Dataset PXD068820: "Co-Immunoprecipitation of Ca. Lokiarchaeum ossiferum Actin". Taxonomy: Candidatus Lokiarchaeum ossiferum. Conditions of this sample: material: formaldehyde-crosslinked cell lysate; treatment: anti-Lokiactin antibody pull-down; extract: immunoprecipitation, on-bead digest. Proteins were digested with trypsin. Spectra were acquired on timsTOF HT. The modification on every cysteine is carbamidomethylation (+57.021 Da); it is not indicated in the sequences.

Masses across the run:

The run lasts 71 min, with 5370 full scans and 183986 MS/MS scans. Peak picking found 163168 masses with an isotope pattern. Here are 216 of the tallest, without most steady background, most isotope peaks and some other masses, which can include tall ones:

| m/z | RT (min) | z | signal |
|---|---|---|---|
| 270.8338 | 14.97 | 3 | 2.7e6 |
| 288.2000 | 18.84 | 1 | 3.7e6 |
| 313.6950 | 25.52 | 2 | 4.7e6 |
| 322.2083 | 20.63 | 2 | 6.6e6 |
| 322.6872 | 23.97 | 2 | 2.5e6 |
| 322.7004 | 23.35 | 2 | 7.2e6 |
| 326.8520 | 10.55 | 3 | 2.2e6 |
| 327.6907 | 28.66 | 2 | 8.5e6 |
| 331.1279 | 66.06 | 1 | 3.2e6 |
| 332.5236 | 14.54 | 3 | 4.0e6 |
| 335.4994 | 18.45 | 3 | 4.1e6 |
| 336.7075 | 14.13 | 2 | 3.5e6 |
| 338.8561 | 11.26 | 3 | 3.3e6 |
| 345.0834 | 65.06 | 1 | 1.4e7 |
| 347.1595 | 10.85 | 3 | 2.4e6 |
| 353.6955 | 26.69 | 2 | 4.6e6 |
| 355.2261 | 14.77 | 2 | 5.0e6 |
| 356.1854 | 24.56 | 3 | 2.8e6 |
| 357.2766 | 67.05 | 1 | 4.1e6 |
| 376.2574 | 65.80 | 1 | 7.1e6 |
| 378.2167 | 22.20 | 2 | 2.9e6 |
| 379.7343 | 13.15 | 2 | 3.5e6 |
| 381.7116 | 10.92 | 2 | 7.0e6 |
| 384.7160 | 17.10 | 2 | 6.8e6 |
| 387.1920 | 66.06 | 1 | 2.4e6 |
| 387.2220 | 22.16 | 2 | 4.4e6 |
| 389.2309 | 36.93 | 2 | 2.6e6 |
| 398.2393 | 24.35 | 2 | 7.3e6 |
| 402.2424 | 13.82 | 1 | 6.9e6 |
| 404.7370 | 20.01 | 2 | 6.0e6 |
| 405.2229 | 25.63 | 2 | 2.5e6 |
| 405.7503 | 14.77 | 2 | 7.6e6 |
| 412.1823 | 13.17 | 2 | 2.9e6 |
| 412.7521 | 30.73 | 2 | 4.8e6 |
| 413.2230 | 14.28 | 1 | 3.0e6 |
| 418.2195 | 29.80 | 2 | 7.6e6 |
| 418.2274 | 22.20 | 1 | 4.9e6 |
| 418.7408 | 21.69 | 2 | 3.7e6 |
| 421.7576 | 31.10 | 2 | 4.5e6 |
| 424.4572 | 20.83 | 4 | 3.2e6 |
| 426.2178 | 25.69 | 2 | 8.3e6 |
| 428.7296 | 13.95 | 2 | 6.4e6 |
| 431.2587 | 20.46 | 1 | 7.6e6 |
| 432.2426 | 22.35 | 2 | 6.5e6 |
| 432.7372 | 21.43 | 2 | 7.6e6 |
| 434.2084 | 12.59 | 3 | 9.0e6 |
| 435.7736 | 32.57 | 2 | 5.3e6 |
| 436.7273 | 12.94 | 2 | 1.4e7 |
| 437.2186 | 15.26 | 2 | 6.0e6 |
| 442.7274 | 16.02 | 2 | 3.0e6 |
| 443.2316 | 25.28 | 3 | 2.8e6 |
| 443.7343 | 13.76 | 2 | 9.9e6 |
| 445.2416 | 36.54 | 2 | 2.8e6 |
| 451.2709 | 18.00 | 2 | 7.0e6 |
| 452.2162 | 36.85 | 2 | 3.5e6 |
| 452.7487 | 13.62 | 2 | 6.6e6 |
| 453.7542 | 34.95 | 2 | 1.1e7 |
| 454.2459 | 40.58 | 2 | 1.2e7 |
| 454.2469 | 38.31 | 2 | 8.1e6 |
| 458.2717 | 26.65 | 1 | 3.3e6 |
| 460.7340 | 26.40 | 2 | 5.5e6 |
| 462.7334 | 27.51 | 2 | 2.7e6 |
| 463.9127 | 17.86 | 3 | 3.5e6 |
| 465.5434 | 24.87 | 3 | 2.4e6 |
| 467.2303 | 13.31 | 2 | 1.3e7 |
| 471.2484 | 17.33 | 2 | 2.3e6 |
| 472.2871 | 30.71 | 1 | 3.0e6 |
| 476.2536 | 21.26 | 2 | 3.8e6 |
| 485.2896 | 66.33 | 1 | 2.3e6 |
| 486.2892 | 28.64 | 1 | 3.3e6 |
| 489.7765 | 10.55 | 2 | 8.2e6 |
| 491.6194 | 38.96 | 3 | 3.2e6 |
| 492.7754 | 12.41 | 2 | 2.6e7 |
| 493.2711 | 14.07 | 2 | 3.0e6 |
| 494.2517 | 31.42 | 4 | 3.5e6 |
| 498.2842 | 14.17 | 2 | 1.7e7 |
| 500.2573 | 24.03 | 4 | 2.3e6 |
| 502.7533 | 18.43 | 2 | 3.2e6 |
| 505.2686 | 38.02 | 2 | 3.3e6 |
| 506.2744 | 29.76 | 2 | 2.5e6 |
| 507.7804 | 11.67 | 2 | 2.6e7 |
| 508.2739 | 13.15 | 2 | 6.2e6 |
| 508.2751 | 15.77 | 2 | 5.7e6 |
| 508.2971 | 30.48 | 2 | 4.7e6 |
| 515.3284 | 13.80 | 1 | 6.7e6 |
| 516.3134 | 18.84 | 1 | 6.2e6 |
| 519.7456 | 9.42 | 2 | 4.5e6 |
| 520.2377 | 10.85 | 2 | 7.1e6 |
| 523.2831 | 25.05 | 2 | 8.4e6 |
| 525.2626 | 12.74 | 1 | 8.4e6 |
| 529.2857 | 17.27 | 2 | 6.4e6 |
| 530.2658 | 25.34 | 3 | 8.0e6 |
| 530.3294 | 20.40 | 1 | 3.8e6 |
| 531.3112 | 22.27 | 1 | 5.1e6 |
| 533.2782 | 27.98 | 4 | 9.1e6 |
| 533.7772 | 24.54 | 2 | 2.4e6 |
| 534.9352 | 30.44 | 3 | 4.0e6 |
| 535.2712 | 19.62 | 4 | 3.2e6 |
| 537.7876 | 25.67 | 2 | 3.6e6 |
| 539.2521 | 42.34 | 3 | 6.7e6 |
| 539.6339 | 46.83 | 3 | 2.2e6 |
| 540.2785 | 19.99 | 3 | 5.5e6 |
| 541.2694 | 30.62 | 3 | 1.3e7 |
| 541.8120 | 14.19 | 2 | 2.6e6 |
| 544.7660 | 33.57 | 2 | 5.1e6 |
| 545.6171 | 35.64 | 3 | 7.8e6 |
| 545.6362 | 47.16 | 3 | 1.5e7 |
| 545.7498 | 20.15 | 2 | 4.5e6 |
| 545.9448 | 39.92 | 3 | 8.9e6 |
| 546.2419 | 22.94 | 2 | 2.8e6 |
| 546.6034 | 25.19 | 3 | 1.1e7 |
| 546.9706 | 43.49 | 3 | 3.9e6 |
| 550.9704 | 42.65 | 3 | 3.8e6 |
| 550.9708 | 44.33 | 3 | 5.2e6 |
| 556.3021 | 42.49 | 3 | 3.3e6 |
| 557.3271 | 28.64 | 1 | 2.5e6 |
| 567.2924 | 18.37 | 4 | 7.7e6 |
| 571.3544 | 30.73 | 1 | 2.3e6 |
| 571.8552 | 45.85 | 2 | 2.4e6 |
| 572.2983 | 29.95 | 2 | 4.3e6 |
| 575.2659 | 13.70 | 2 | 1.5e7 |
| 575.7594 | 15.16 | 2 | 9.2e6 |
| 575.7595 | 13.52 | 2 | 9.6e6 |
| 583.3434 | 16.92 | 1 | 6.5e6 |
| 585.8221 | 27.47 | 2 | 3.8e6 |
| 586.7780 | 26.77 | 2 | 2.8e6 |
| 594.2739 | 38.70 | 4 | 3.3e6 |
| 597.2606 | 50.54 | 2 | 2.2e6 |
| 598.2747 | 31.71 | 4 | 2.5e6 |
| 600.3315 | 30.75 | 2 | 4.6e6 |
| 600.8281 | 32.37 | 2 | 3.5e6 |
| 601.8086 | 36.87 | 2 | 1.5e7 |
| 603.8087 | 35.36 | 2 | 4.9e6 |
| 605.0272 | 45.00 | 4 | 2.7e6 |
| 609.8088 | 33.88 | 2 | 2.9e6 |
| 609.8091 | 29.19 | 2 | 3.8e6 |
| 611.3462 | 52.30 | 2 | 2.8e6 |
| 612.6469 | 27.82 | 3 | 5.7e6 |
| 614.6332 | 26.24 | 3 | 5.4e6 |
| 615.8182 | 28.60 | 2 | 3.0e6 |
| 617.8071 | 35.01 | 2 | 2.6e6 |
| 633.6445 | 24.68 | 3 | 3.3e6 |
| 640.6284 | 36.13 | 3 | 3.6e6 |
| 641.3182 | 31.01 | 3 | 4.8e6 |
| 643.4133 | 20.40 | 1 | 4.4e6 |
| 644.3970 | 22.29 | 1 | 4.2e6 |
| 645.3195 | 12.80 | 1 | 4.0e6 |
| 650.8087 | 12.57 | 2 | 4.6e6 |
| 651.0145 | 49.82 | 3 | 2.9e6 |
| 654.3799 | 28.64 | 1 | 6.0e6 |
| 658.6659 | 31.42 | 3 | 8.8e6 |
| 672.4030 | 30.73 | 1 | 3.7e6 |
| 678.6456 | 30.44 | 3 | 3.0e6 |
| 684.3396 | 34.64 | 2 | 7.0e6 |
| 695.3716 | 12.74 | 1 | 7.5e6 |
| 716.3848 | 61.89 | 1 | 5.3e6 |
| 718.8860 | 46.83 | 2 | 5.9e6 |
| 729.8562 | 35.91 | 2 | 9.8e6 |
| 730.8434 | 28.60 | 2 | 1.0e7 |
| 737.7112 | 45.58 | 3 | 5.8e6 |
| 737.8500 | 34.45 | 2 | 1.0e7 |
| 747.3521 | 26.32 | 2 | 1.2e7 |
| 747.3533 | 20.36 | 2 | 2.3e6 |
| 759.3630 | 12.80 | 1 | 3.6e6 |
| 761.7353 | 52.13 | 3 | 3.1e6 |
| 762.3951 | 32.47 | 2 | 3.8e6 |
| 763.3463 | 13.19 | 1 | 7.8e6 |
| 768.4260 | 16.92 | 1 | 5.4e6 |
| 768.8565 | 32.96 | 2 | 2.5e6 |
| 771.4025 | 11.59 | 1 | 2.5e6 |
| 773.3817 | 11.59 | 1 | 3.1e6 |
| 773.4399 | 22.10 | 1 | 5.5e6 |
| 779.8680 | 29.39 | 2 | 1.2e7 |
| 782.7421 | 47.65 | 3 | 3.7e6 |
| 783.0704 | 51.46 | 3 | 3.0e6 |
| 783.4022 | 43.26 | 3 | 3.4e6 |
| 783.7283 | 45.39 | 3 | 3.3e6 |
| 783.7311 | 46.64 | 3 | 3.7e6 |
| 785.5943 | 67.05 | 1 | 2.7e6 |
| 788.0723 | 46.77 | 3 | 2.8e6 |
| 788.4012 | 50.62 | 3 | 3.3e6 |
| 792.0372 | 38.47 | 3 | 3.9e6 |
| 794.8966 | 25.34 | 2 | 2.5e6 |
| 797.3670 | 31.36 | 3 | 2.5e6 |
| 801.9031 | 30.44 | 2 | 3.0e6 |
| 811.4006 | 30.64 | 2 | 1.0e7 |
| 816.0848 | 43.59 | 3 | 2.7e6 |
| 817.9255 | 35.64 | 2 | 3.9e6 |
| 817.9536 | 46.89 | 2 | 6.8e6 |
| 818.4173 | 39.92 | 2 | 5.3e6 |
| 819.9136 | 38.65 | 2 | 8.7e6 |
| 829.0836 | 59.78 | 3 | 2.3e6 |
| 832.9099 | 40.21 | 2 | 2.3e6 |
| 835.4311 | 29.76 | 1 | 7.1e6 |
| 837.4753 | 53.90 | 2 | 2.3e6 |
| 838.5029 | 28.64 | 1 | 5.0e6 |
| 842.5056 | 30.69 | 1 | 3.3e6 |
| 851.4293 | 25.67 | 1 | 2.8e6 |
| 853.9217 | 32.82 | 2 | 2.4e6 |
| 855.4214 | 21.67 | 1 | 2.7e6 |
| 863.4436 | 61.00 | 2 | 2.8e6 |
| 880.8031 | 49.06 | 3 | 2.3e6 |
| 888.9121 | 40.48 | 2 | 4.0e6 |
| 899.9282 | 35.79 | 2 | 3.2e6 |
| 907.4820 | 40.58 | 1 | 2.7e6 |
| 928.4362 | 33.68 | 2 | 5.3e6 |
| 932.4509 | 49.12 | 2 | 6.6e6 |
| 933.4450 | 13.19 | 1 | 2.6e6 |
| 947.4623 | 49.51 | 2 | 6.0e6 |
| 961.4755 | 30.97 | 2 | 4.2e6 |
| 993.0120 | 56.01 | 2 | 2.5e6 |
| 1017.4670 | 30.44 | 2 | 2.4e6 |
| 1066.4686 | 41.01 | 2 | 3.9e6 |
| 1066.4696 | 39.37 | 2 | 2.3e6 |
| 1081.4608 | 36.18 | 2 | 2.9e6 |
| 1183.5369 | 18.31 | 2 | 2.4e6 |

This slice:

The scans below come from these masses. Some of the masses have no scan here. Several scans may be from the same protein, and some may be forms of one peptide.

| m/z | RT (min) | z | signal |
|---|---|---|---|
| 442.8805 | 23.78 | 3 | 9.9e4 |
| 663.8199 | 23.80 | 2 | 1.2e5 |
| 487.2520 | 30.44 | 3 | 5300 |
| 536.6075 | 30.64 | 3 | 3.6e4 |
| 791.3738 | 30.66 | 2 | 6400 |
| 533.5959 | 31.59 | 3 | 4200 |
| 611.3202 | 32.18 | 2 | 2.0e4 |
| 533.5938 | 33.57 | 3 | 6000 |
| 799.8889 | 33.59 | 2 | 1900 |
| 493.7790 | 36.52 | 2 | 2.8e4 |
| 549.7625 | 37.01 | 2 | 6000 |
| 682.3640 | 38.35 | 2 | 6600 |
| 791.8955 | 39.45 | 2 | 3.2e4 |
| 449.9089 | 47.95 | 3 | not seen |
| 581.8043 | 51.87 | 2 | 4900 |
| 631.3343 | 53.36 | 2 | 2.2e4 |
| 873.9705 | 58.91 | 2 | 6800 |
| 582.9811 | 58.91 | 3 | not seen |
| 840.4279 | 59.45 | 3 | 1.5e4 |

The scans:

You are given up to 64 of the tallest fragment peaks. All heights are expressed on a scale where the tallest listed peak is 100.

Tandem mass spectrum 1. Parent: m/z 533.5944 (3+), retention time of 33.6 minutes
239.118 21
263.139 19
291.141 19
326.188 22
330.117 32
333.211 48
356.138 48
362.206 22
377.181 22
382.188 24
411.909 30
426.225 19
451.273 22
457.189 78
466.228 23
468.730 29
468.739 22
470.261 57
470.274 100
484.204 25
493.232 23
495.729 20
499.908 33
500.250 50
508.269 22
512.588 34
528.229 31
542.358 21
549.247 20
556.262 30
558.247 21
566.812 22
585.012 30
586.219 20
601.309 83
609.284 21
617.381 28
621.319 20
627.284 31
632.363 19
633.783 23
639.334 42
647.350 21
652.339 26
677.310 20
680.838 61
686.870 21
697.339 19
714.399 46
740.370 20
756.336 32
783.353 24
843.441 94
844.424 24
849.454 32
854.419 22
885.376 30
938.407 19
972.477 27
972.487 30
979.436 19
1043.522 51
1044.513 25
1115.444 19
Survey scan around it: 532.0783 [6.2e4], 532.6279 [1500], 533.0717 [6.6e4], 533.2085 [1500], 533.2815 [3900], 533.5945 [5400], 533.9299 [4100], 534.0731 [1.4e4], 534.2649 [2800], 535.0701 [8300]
Interpreted peaks: 333.211 y(3), 470.274 y(4), 601.309 y(5), 714.399 y(6), 843.441 y(7), 972.477 y(8), 1043.522 y(9), 680.838 y(12) 2+, 239.118 b(2), 457.189 b(4), 556.262 b(5), 627.284 b(6), 756.336 b(7), 885.376 b(8), 633.783 b(11) 2+, 677.310 b(12) 2+, 740.370 y(13)-H2O 2+, 609.284 b(6)-H2O, 356.138 int(HM[Oxidation]A)
Suggested sequence: THM[Oxidation]AVAEELMHSVK
P(correct): 0.99
Lower-ranked matches: -

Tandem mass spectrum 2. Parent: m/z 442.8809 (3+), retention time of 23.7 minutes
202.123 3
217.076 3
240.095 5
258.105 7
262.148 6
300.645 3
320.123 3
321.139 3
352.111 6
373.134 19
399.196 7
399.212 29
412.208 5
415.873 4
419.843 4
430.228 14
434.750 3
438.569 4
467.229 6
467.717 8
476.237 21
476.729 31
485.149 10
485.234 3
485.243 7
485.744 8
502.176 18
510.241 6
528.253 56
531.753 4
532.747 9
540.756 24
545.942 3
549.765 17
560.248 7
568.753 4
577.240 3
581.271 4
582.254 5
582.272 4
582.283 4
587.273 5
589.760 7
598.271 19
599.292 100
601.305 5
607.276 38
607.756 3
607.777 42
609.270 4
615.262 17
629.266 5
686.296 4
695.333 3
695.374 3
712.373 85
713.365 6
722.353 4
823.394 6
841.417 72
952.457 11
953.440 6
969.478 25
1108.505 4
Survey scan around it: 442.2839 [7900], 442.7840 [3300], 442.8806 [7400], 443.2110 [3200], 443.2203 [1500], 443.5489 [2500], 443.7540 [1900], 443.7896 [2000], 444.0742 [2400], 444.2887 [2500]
Interpreted peaks: 262.148 y(2), 399.212 y(3), 528.253 y(4), 599.292 y(5), 712.373 y(6), 841.417 y(7), 969.478 y(8), 485.243 y(8) 2+, 549.765 y(9) 2+, 607.276 y(10) 2+, 615.262 b(5), 510.241 y(4)-H2O, 412.208 y(7)-H2O 2+, 952.457 y(8)-NH3, 476.237 y(8)-H2O 2+, 476.729 y(8)-NH3 2+, 540.756 y(9)-H2O 2+, 598.271 y(10)-H2O 2+, 373.134 int(DEQ), 502.176 int(DEQE), 485.744 y(8) 2+ 13C, 607.777 y(10) 2+ 13C
Suggested sequence: IDEQELAEHSR
P(correct): 0.99
Lower-ranked matches: -

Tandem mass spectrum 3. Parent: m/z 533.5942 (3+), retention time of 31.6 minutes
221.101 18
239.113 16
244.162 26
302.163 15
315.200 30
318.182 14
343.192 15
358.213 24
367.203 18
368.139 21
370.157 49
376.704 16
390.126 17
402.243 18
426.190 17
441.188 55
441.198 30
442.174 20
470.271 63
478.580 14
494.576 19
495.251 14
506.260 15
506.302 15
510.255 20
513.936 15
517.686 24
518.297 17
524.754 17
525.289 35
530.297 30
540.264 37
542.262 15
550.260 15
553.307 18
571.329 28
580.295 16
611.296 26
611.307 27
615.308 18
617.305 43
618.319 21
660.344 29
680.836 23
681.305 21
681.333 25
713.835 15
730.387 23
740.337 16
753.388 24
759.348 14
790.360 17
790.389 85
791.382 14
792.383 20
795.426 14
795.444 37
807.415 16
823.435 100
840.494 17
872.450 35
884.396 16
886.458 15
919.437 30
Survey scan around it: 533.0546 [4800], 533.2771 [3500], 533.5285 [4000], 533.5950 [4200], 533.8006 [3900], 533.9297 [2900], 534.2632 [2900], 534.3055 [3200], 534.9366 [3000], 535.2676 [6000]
The same precursor as scan 1, but 2 min earlier. A modification may sit on another residue here, which would move the fragments between the two sites. Recurring here: that scan's b(2), y(4) and y(12) 2+.
Interpreted peaks: 470.271 y(4), 617.305 y(5), 730.387 y(6), 615.308 y(11) 2+, 680.836 y(12) 2+, 239.113 b(2), 370.157 b(3), 441.188 b(4), 221.101 b(4) 2+, 540.264 b(5), 611.296 b(6), 740.337 b(7), 315.200 y(3)-H2O, 553.307 y(5)-CH4SO, 426.190 b(8)-H2O 2+, 681.333 y(12) 2+ 13C
Suggested sequence: THMAVAEELM[Oxidation]HSVK
P(correct): 0.99
Lower-ranked matches: -

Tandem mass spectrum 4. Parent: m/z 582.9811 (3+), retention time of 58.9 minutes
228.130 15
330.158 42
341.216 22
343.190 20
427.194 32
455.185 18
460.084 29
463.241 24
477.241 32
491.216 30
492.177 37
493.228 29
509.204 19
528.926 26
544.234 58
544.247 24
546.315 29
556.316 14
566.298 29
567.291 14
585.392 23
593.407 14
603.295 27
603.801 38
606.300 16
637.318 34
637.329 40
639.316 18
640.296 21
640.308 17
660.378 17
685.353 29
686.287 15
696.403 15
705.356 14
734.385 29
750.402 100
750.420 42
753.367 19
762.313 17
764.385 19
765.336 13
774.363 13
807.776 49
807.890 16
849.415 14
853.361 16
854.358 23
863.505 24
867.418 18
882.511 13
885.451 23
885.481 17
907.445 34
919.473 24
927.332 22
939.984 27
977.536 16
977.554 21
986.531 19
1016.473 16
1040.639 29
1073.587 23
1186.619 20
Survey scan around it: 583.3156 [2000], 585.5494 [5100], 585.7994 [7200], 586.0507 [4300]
Interpreted peaks: 566.298 y(5), 637.329 y(6), 750.420 y(7), 863.505 y(8), 977.536 y(9), 544.234 b(5), 477.241 y(4)-H2O, 1073.587 y(10)-NH3, 455.185 b(4)-H2O, 639.316 b(6)-H2O, 640.296 b(6)-NH3, 753.367 b(7)-NH3, 867.418 b(8)-NH3, 341.216 int(ILN)
Suggested sequence: ETNQAILNIIAASNFK
P(correct): 0.90
Lower-ranked matches: -

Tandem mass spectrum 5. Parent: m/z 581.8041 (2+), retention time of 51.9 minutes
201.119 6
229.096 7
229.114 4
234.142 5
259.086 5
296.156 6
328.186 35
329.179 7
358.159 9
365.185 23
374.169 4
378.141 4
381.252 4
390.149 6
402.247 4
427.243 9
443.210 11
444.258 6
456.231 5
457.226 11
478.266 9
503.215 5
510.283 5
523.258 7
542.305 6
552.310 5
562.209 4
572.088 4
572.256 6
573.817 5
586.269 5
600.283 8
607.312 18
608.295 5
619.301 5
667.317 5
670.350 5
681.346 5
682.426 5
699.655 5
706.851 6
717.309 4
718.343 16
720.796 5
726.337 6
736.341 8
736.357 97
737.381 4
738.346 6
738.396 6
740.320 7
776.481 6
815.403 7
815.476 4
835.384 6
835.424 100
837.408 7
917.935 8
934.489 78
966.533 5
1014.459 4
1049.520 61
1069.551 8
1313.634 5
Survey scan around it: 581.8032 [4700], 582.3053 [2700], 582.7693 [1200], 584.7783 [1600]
Interpreted peaks: 234.142 y(2), 365.185 y(3), 478.266 y(4), 607.312 y(5), 736.357 y(6), 835.424 y(7), 934.489 y(8), 1049.520 y(9), 229.114 b(2), 328.186 b(3), 718.343 y(6)-H2O, 667.317 b(6)-H2O, 201.119 a(2), 358.159 int(VEE), 443.210 int(DVVE), 457.226 int(VVEE), 503.215 int(EELM)
Suggested sequence: LDVVEELMSK
P(correct): 0.99
Lower-ranked matches: -

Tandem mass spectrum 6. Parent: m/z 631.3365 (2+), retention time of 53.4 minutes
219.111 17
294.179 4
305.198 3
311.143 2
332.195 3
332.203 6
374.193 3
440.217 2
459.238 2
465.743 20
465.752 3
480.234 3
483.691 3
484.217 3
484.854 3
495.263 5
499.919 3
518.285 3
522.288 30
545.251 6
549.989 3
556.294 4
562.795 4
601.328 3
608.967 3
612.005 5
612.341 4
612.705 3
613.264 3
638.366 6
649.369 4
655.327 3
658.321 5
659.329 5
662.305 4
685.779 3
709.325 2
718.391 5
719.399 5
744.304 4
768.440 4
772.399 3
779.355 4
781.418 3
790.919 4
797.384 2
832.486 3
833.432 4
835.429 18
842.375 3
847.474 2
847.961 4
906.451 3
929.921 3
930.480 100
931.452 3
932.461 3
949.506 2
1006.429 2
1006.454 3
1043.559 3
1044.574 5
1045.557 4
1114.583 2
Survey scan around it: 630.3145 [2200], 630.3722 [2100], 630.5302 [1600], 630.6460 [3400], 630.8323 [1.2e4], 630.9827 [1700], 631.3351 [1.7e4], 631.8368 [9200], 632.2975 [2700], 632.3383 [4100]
Interpreted peaks: 518.285 y(4), 718.391 y(6), 833.432 y(7), 930.480 y(8), 465.743 y(8) 2+, 1043.559 y(9), 522.288 y(9) 2+, 1114.583 y(10), 219.111 b(2), 332.195 b(3), 655.327 int(PDISEI)
Suggested sequence: FALPDISEIEK
P(correct): 0.99
Lower-ranked matches: -

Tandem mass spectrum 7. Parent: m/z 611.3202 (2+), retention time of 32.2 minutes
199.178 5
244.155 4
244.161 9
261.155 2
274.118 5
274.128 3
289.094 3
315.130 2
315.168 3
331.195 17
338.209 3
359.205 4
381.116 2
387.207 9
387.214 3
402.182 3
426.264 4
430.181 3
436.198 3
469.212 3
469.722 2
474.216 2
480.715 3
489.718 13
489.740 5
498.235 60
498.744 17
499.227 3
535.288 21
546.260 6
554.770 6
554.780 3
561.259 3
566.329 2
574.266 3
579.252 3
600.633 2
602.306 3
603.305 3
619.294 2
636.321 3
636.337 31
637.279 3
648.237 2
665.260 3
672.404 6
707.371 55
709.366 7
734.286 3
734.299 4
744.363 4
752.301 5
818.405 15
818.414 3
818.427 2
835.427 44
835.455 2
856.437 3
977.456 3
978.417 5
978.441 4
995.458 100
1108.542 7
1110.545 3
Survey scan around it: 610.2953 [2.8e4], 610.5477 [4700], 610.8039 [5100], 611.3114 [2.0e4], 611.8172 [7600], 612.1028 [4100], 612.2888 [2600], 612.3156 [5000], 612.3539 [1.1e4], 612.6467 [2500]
Interpreted peaks: 244.161 y(2), 331.195 y(3), 535.288 y(5), 636.337 y(6), 707.371 y(7), 835.427 y(8), 995.458 y(9), 498.235 y(9) 2+, 1108.542 y(10), 554.780 y(10) 2+, 387.207 b(3), 744.363 b(7), 818.405 y(8)-NH3, 977.456 y(9)-H2O, 978.441 y(9)-NH3, 489.718 y(9)-NH3 2+, 546.260 y(10)-NH3 2+, 199.178 a(2), 359.205 a(3), 602.306 parent-H2O 2+, 289.094 int(CQ), 402.182 int(ICQ)
Suggested sequence: LICQATGFSPK
P(correct): 0.99
Lower-ranked matches: -

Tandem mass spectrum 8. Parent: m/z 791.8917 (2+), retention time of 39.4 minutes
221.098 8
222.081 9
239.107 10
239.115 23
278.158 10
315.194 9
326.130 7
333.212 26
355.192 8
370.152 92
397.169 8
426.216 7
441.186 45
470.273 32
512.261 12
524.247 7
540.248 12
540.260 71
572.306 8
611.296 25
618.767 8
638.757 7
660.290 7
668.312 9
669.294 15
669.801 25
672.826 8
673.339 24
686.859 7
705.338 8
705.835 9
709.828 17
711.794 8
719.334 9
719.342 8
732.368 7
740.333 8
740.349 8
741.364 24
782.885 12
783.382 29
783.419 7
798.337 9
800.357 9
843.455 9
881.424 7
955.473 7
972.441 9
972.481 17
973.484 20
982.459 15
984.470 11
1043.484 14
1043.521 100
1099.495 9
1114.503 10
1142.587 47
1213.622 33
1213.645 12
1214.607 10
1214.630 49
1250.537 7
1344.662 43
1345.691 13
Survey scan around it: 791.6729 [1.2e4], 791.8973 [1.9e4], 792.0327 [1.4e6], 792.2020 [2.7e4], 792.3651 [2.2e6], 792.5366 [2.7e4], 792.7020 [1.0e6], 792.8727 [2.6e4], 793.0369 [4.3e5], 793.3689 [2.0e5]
Against scan 3, the neutral mass is about 15.99 Da lighter. Shared peaks include that scan's b(2), b(3), b(4), b(5), b(6), b(7) and y(4). Moved by the same mass, divided by the ion's charge: that scan's y(12) 2+ to 672.826.
Interpreted peaks: 333.212 y(3), 470.273 y(4), 843.455 y(7), 972.481 y(8), 1043.521 y(9), 1142.587 y(10), 1213.622 y(11), 1344.662 y(12), 672.826 y(12) 2+, 741.364 y(13) 2+, 239.115 b(2), 370.152 b(3), 441.186 b(4), 540.260 b(5), 611.296 b(6), 740.333 b(7), 982.459 b(9), 669.294 b(12) 2+, 955.473 y(8)-NH3, 732.368 y(13)-H2O 2+, 660.290 b(12)-H2O 2+, 709.828 b(13)-H2O 2+, 512.261 a(5), 782.885 parent-H2O 2+, 783.382 parent-NH3 2+, 973.484 y(8) 13C, 1214.630 y(11) 13C
Suggested sequence: THMAVAEELMHSVK
P(correct): 0.99
Lower-ranked matches: -

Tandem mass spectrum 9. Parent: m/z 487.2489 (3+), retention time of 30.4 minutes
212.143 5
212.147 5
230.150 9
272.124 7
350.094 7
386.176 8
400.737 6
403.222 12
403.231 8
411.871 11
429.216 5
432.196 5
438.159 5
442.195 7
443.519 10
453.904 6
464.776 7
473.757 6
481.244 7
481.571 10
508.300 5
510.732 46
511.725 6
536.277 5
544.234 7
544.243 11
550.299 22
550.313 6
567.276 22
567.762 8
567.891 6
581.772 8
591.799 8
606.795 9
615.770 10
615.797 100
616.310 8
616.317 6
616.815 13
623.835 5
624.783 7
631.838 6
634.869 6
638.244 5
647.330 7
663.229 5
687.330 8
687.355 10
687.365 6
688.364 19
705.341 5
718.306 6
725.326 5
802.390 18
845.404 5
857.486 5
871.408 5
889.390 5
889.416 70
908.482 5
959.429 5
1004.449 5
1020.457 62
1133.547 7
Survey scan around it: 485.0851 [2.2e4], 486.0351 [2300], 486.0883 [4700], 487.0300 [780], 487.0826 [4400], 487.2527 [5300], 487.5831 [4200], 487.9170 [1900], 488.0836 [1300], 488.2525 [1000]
Interpreted peaks: 403.231 y(3), 550.299 y(4), 687.355 y(5), 802.390 y(6), 889.416 y(7), 1020.457 y(8), 510.732 y(8) 2+, 1133.547 y(9), 567.276 y(9) 2+, 615.797 y(10) 2+, 230.150 b(2), 871.408 y(7)-H2O, 606.795 y(10)-H2O 2+, 212.143 b(2)-H2O, 481.244 parent-H2O 3+, 481.571 parent-NH3 3+, 429.216 int(PIMS), 544.243 int(PIMSD)
Suggested sequence: TKPIMSDHFIDR
P(correct): 0.99
Lower-ranked matches: -

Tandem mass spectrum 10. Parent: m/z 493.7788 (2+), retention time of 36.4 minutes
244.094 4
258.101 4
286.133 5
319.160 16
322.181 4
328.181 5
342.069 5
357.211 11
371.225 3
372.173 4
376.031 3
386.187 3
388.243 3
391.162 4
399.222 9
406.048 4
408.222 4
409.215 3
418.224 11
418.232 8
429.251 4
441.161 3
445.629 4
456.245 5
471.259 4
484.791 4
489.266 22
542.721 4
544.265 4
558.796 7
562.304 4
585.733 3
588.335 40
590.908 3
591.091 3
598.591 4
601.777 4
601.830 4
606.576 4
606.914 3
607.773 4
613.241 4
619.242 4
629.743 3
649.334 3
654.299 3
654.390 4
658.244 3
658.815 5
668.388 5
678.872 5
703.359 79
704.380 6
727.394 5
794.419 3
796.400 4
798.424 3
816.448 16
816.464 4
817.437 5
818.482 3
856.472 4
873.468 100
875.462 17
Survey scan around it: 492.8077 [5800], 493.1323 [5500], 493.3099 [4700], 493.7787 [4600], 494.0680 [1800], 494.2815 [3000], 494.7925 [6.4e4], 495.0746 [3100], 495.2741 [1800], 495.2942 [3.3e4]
Interpreted peaks: none
Suggested sequence: none found

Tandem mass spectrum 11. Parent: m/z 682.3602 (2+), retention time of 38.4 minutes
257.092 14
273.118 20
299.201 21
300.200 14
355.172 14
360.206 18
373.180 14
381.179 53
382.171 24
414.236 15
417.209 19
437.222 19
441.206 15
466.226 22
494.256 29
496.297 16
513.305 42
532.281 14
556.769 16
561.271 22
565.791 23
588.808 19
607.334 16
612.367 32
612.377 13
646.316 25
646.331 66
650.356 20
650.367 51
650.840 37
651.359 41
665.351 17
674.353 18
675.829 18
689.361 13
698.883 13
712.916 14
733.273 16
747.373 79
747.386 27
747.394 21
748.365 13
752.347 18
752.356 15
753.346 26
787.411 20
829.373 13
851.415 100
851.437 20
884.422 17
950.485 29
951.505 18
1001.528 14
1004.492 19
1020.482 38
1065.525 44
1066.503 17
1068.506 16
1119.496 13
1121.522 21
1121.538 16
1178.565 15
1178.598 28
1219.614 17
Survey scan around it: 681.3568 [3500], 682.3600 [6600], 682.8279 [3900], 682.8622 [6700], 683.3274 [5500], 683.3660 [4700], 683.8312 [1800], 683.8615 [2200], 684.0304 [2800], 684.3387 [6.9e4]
Interpreted peaks: 381.179 y(3), 494.256 y(4), 752.347 y(6), 851.415 y(7), 950.485 y(8), 1065.525 y(9), 1178.598 y(10), 414.236 b(4), 513.305 b(5), 612.367 b(6), 565.791 b(10) 2+, 417.209 y(7)-H2O 2+, 650.356 parent-CH4SO 2+
Suggested sequence: GKLDVVEELM[Oxidation]SK
P(correct): 0.99
Lower-ranked matches: -

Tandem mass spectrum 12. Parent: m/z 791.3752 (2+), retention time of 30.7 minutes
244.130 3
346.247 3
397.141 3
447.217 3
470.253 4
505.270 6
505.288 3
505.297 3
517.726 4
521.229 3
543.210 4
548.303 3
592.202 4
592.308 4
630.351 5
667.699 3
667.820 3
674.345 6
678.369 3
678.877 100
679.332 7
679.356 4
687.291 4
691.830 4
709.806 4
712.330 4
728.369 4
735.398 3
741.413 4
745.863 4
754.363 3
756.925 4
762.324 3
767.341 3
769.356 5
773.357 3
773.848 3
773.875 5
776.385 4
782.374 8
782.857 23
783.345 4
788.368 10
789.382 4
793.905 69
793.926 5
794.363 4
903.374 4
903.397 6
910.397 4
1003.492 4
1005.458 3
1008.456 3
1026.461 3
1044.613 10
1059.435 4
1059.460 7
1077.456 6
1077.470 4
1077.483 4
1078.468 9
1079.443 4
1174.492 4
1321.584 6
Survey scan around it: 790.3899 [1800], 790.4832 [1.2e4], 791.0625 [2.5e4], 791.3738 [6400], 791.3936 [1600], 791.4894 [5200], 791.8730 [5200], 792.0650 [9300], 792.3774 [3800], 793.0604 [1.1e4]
Interpreted peaks: 505.270 y(4), 592.308 y(5), 679.332 y(6), 794.363 y(7), 788.368 b(7), 903.397 b(8), 1077.456 b(10), 1174.492 b(11), 1321.584 b(12), 244.130 y(2)-NH3, 1059.460 b(10)-H2O, 709.806 b(13)-NH3 2+, 782.374 parent-H2O 2+, 782.857 parent-NH3 2+
Suggested sequence: RMSNLADDSSPFNK
P(correct): 0.90
Lower-ranked matches: -

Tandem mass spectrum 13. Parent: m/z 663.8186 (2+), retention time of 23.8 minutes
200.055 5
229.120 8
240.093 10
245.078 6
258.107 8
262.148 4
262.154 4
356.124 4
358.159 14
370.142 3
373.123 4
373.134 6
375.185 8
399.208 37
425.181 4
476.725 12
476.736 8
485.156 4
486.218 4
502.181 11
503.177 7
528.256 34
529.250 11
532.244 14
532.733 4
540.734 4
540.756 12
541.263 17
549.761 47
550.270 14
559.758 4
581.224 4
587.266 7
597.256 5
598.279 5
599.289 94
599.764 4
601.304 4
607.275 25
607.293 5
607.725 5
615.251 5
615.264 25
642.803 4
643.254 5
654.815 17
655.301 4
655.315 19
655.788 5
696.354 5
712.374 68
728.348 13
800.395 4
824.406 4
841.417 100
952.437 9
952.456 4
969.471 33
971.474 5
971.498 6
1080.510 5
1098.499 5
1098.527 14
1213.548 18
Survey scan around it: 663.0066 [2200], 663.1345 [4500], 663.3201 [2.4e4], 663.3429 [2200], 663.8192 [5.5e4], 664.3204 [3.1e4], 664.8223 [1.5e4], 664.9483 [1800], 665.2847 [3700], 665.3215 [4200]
The same neutral mass as scan 2, at another charge and at about the same time. Shared peaks include that scan's y(3), y(4), y(5), y(6), y(7), y(8), y(9) 2+ and y(10) 2+.
Interpreted peaks: 262.154 y(2), 399.208 y(3), 528.256 y(4), 599.289 y(5), 712.374 y(6), 841.417 y(7), 969.471 y(8), 1098.527 y(9), 549.761 y(9) 2+, 1213.548 y(10), 607.275 y(10) 2+, 229.120 b(2), 358.159 b(3), 486.218 b(4), 615.264 b(5), 728.348 b(6), 824.406 y(7)-NH3, 952.456 y(8)-NH3, 476.725 y(8)-NH3 2+, 1080.510 y(9)-H2O, 540.756 y(9)-H2O 2+, 598.279 y(10)-H2O 2+, 597.256 b(5)-H2O, 587.266 a(5), 654.815 parent-H2O 2+, 655.301 parent-NH3 2+, 245.078 int(DE), 258.107 int(EQ), 373.134 int(DEQ), 425.181 int(AEHS), 502.181 int(DEQE), 655.315 parent-H2O 2+ 13C
Suggested sequence: IDEQELAEHSR
P(correct): 0.99
Lower-ranked matches: -

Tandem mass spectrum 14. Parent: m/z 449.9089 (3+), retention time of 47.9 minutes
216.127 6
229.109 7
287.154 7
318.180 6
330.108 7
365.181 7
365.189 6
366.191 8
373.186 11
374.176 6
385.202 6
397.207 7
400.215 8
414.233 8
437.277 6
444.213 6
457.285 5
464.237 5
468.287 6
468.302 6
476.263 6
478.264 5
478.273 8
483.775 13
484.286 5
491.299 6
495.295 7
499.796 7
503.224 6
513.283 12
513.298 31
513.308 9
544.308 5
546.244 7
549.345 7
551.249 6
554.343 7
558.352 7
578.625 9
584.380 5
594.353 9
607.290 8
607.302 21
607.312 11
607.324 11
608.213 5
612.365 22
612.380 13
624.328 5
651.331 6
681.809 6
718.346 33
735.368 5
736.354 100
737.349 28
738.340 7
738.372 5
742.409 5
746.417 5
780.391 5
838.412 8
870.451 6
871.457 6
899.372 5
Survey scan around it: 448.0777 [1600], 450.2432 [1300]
Compared with scan 11, the neutral mass is about 16.00 Da lighter. Recurring here: scan 11's b(4), b(5) and b(6). Moved by the same mass: scan 11's y(6) to 736.354.
Interpreted peaks: 365.189 y(3), 478.273 y(4), 607.312 y(5), 736.354 y(6), 414.233 b(4), 513.298 b(5), 612.365 b(6), 870.451 b(8), 718.346 y(6)-H2O, 397.207 b(4)-NH3, 495.295 b(5)-H2O, 594.353 b(6)-H2O, 584.380 a(6), 374.176 int(ELM)
Suggested sequence: GKLDVVEELMSK
P(correct): 0.99
Lower-ranked matches: -

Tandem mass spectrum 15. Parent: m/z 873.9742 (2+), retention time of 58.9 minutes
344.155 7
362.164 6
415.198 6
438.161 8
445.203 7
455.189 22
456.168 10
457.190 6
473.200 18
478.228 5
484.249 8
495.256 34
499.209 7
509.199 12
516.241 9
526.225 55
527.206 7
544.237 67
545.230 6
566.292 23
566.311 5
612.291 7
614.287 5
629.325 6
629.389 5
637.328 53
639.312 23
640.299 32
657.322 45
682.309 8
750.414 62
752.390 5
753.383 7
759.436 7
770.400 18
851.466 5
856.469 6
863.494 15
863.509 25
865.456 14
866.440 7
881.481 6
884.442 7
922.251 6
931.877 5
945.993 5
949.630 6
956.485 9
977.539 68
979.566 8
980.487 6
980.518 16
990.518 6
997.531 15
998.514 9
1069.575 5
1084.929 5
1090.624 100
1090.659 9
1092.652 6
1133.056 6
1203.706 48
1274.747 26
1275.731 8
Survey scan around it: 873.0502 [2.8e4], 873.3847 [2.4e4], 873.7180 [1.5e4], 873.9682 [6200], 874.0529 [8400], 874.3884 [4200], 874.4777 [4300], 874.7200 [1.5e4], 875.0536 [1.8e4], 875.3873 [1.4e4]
The same neutral mass as scan 4, in a different charge state and at about the same time. Recurring here: scan 4's b(5), y(5), y(6), y(7), y(8) and y(9).
Interpreted peaks: 495.256 y(4), 566.292 y(5), 637.328 y(6), 750.414 y(7), 863.494 y(8), 977.539 y(9), 1090.624 y(10), 1203.706 y(11), 1274.747 y(12), 473.200 b(4), 544.237 b(5), 657.322 b(6), 770.400 b(7), 884.442 b(8), 997.531 b(9), 478.228 y(4)-NH3, 455.189 b(4)-H2O, 456.168 b(4)-NH3, 526.225 b(5)-H2O, 527.206 b(5)-NH3, 639.312 b(6)-H2O, 640.299 b(6)-NH3, 752.390 b(7)-H2O, 753.383 b(7)-NH3, 866.440 b(8)-H2O, 445.203 a(4), 516.241 a(5), 629.325 a(6), 865.456 parent-NH3 2+, 344.155 int(TNQ)
Suggested sequence: ETNQAILNIIAASNFK
P(correct): 0.99
Lower-ranked matches: -

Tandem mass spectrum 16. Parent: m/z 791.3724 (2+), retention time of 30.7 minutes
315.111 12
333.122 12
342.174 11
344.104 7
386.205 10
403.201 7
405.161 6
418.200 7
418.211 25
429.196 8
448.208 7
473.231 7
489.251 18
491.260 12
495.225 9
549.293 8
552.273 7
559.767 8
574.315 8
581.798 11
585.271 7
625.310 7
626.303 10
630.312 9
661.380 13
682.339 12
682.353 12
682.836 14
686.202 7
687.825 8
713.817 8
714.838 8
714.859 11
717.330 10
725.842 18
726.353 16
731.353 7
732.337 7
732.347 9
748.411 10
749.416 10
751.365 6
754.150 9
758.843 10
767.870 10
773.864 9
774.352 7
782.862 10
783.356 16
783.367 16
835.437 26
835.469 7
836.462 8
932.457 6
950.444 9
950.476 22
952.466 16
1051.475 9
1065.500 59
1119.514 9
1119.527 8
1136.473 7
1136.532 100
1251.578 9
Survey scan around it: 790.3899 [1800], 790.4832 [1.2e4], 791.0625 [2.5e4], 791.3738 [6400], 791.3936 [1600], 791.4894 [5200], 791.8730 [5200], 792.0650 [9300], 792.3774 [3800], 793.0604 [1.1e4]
Interpreted peaks: 661.380 y(6), 748.411 y(7), 835.437 y(8), 418.211 y(8) 2+, 950.444 y(9), 1065.500 y(10), 1136.532 y(11), 625.310 y(12) 2+, 682.339 y(13) 2+, 725.842 y(14) 2+, 333.122 b(3), 932.457 y(9)-H2O, 1119.514 y(11)-NH3, 559.767 y(11)-H2O 2+, 717.330 y(14)-NH3 2+, 315.111 b(3)-H2O, 782.862 parent-NH3 2+, 386.205 int(SNLA), 682.836 y(13) 2+ 13C, 783.367 parent-NH3 2+ 13C
Suggested sequence: MSNLADDSSPFNKGV
P(correct): 0.99
Lower-ranked matches: -

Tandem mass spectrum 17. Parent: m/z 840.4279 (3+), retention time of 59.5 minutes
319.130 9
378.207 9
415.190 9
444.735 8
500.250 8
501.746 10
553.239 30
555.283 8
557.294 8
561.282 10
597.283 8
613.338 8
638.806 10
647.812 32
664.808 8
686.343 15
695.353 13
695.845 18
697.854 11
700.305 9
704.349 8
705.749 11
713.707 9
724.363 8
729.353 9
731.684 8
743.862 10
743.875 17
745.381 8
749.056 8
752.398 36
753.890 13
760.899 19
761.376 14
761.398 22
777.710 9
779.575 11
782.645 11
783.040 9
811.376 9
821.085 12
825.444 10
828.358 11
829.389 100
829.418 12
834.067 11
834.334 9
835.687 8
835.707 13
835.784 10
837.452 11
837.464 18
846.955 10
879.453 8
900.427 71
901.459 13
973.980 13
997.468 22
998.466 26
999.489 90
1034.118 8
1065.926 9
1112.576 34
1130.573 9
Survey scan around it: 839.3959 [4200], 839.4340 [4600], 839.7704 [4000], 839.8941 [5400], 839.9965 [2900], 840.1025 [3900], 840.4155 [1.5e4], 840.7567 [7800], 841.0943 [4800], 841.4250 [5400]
Interpreted peaks: 829.389 y(7), 900.427 y(8), 999.489 y(9), 500.250 y(9) 2+, 1112.576 y(10), 613.338 y(11) 2+, 745.381 y(13) 2+, 901.459 b(9), 597.283 b(11) 2+, 647.812 b(12) 2+, 704.349 b(13) 2+, 760.899 b(14) 2+, 811.376 y(7)-H2O, 638.806 b(12)-H2O 2+, 695.353 b(13)-H2O 2+, 695.845 b(13)-NH3 2+, 761.398 b(14) 2+ 13C
Suggested sequence: TGKVEIDGTEYTLLVAPMSGFYK
P(correct): 0.90
Lower-ranked matches: -

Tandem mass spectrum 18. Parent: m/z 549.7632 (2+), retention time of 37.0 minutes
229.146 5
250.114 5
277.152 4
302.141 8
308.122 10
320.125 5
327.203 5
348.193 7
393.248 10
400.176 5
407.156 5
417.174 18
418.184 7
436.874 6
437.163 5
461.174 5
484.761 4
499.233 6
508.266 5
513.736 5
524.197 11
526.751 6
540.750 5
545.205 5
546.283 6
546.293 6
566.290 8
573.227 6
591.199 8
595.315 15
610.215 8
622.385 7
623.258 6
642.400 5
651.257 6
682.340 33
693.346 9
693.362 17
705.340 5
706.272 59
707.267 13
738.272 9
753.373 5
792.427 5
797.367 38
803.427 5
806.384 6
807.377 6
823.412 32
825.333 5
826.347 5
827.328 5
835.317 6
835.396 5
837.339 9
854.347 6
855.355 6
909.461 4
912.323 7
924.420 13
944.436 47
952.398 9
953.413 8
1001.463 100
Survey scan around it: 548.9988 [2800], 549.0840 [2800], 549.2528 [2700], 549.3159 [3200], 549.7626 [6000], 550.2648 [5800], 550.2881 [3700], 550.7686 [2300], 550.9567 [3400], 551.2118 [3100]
Interpreted peaks: 393.248 y(3), 595.315 y(5), 682.340 y(6), 797.367 y(7), 944.436 y(8), 1001.463 y(9), 417.174 b(4), 706.272 b(7), 952.398 b(9), 573.227 b(6)-H2O, 835.317 b(8)-H2O, 540.750 parent-H2O 2+, 320.125 int(GFD), 407.156 int(GFDS)
Suggested sequence: PGFDSSDFVK
P(correct): 0.99
Lower-ranked matches: -

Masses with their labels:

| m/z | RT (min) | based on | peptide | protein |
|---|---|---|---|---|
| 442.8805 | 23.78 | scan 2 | IDEQELAEHSR | Uncharacterized protein (A0ABY6HWK5) |
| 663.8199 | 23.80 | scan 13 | IDEQELAEHSR | Uncharacterized protein (A0ABY6HWK5) |
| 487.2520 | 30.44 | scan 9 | TKPIMSDHFIDR | LL-diaminopimelate aminotransferase (A0ABY6HLD2) |
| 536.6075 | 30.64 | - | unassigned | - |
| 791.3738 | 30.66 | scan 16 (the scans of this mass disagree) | MSNLADDSSPFNKGV | LL-diaminopimelate aminotransferase (A0ABY6HLD2) |
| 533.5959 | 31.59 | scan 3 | THMAVAEELM[Oxidation]HSVK | Uncharacterized protein (A0ABY6HWK5) |
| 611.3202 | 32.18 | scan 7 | LICQATGFSPK | - |
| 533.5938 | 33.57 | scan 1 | THM[Oxidation]AVAEELMHSVK | Uncharacterized protein (A0ABY6HWK5) |
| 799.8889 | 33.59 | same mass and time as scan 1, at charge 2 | THM[Oxidation]AVAEELMHSVK | Uncharacterized protein (A0ABY6HWK5) |
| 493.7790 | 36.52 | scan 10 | unassigned | - |
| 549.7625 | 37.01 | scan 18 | PGFDSSDFVK | LL-diaminopimelate aminotransferase (A0ABY6HLD2) |
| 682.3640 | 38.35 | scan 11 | GKLDVVEELM[Oxidation]SK | Uncharacterized protein (A0ABY6HWK5) |
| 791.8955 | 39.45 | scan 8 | THMAVAEELMHSVK | Uncharacterized protein (A0ABY6HWK5) |
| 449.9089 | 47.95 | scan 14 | GKLDVVEELMSK | Uncharacterized protein (A0ABY6HWK5) |
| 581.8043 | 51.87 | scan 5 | LDVVEELMSK | Uncharacterized protein (A0ABY6HWK5) |
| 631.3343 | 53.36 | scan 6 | FALPDISEIEK | LL-diaminopimelate aminotransferase (A0ABY6HLD2) |
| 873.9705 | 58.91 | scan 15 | ETNQAILNIIAASNFK | LL-diaminopimelate aminotransferase (A0ABY6HLD2) |
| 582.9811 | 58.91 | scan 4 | ETNQAILNIIAASNFK | LL-diaminopimelate aminotransferase (A0ABY6HLD2) |
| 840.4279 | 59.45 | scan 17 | TGKVEIDGTEYTLLVAPMSGFYK | LL-diaminopimelate aminotransferase (A0ABY6HLD2) |

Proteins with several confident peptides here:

- Scans 1, 2, 3, 5, 8, 11, 13 and 14: 4 peptides of Uncharacterized protein (NEF87_004051, A0ABY6HWK5). These scans cover residues 386-399, 431-442 and 453-463 of its 488 residues.
- Scans 4, 6, 9, 12, 15, 16, 17 and 18: 7 peptides of LL-diaminopimelate aminotransferase (NEF87_000606, A0ABY6HLD2). These scans cover residues 13-24, 64-79, 90-105, 173-183, 369-378 and 383-405 of its 448 residues.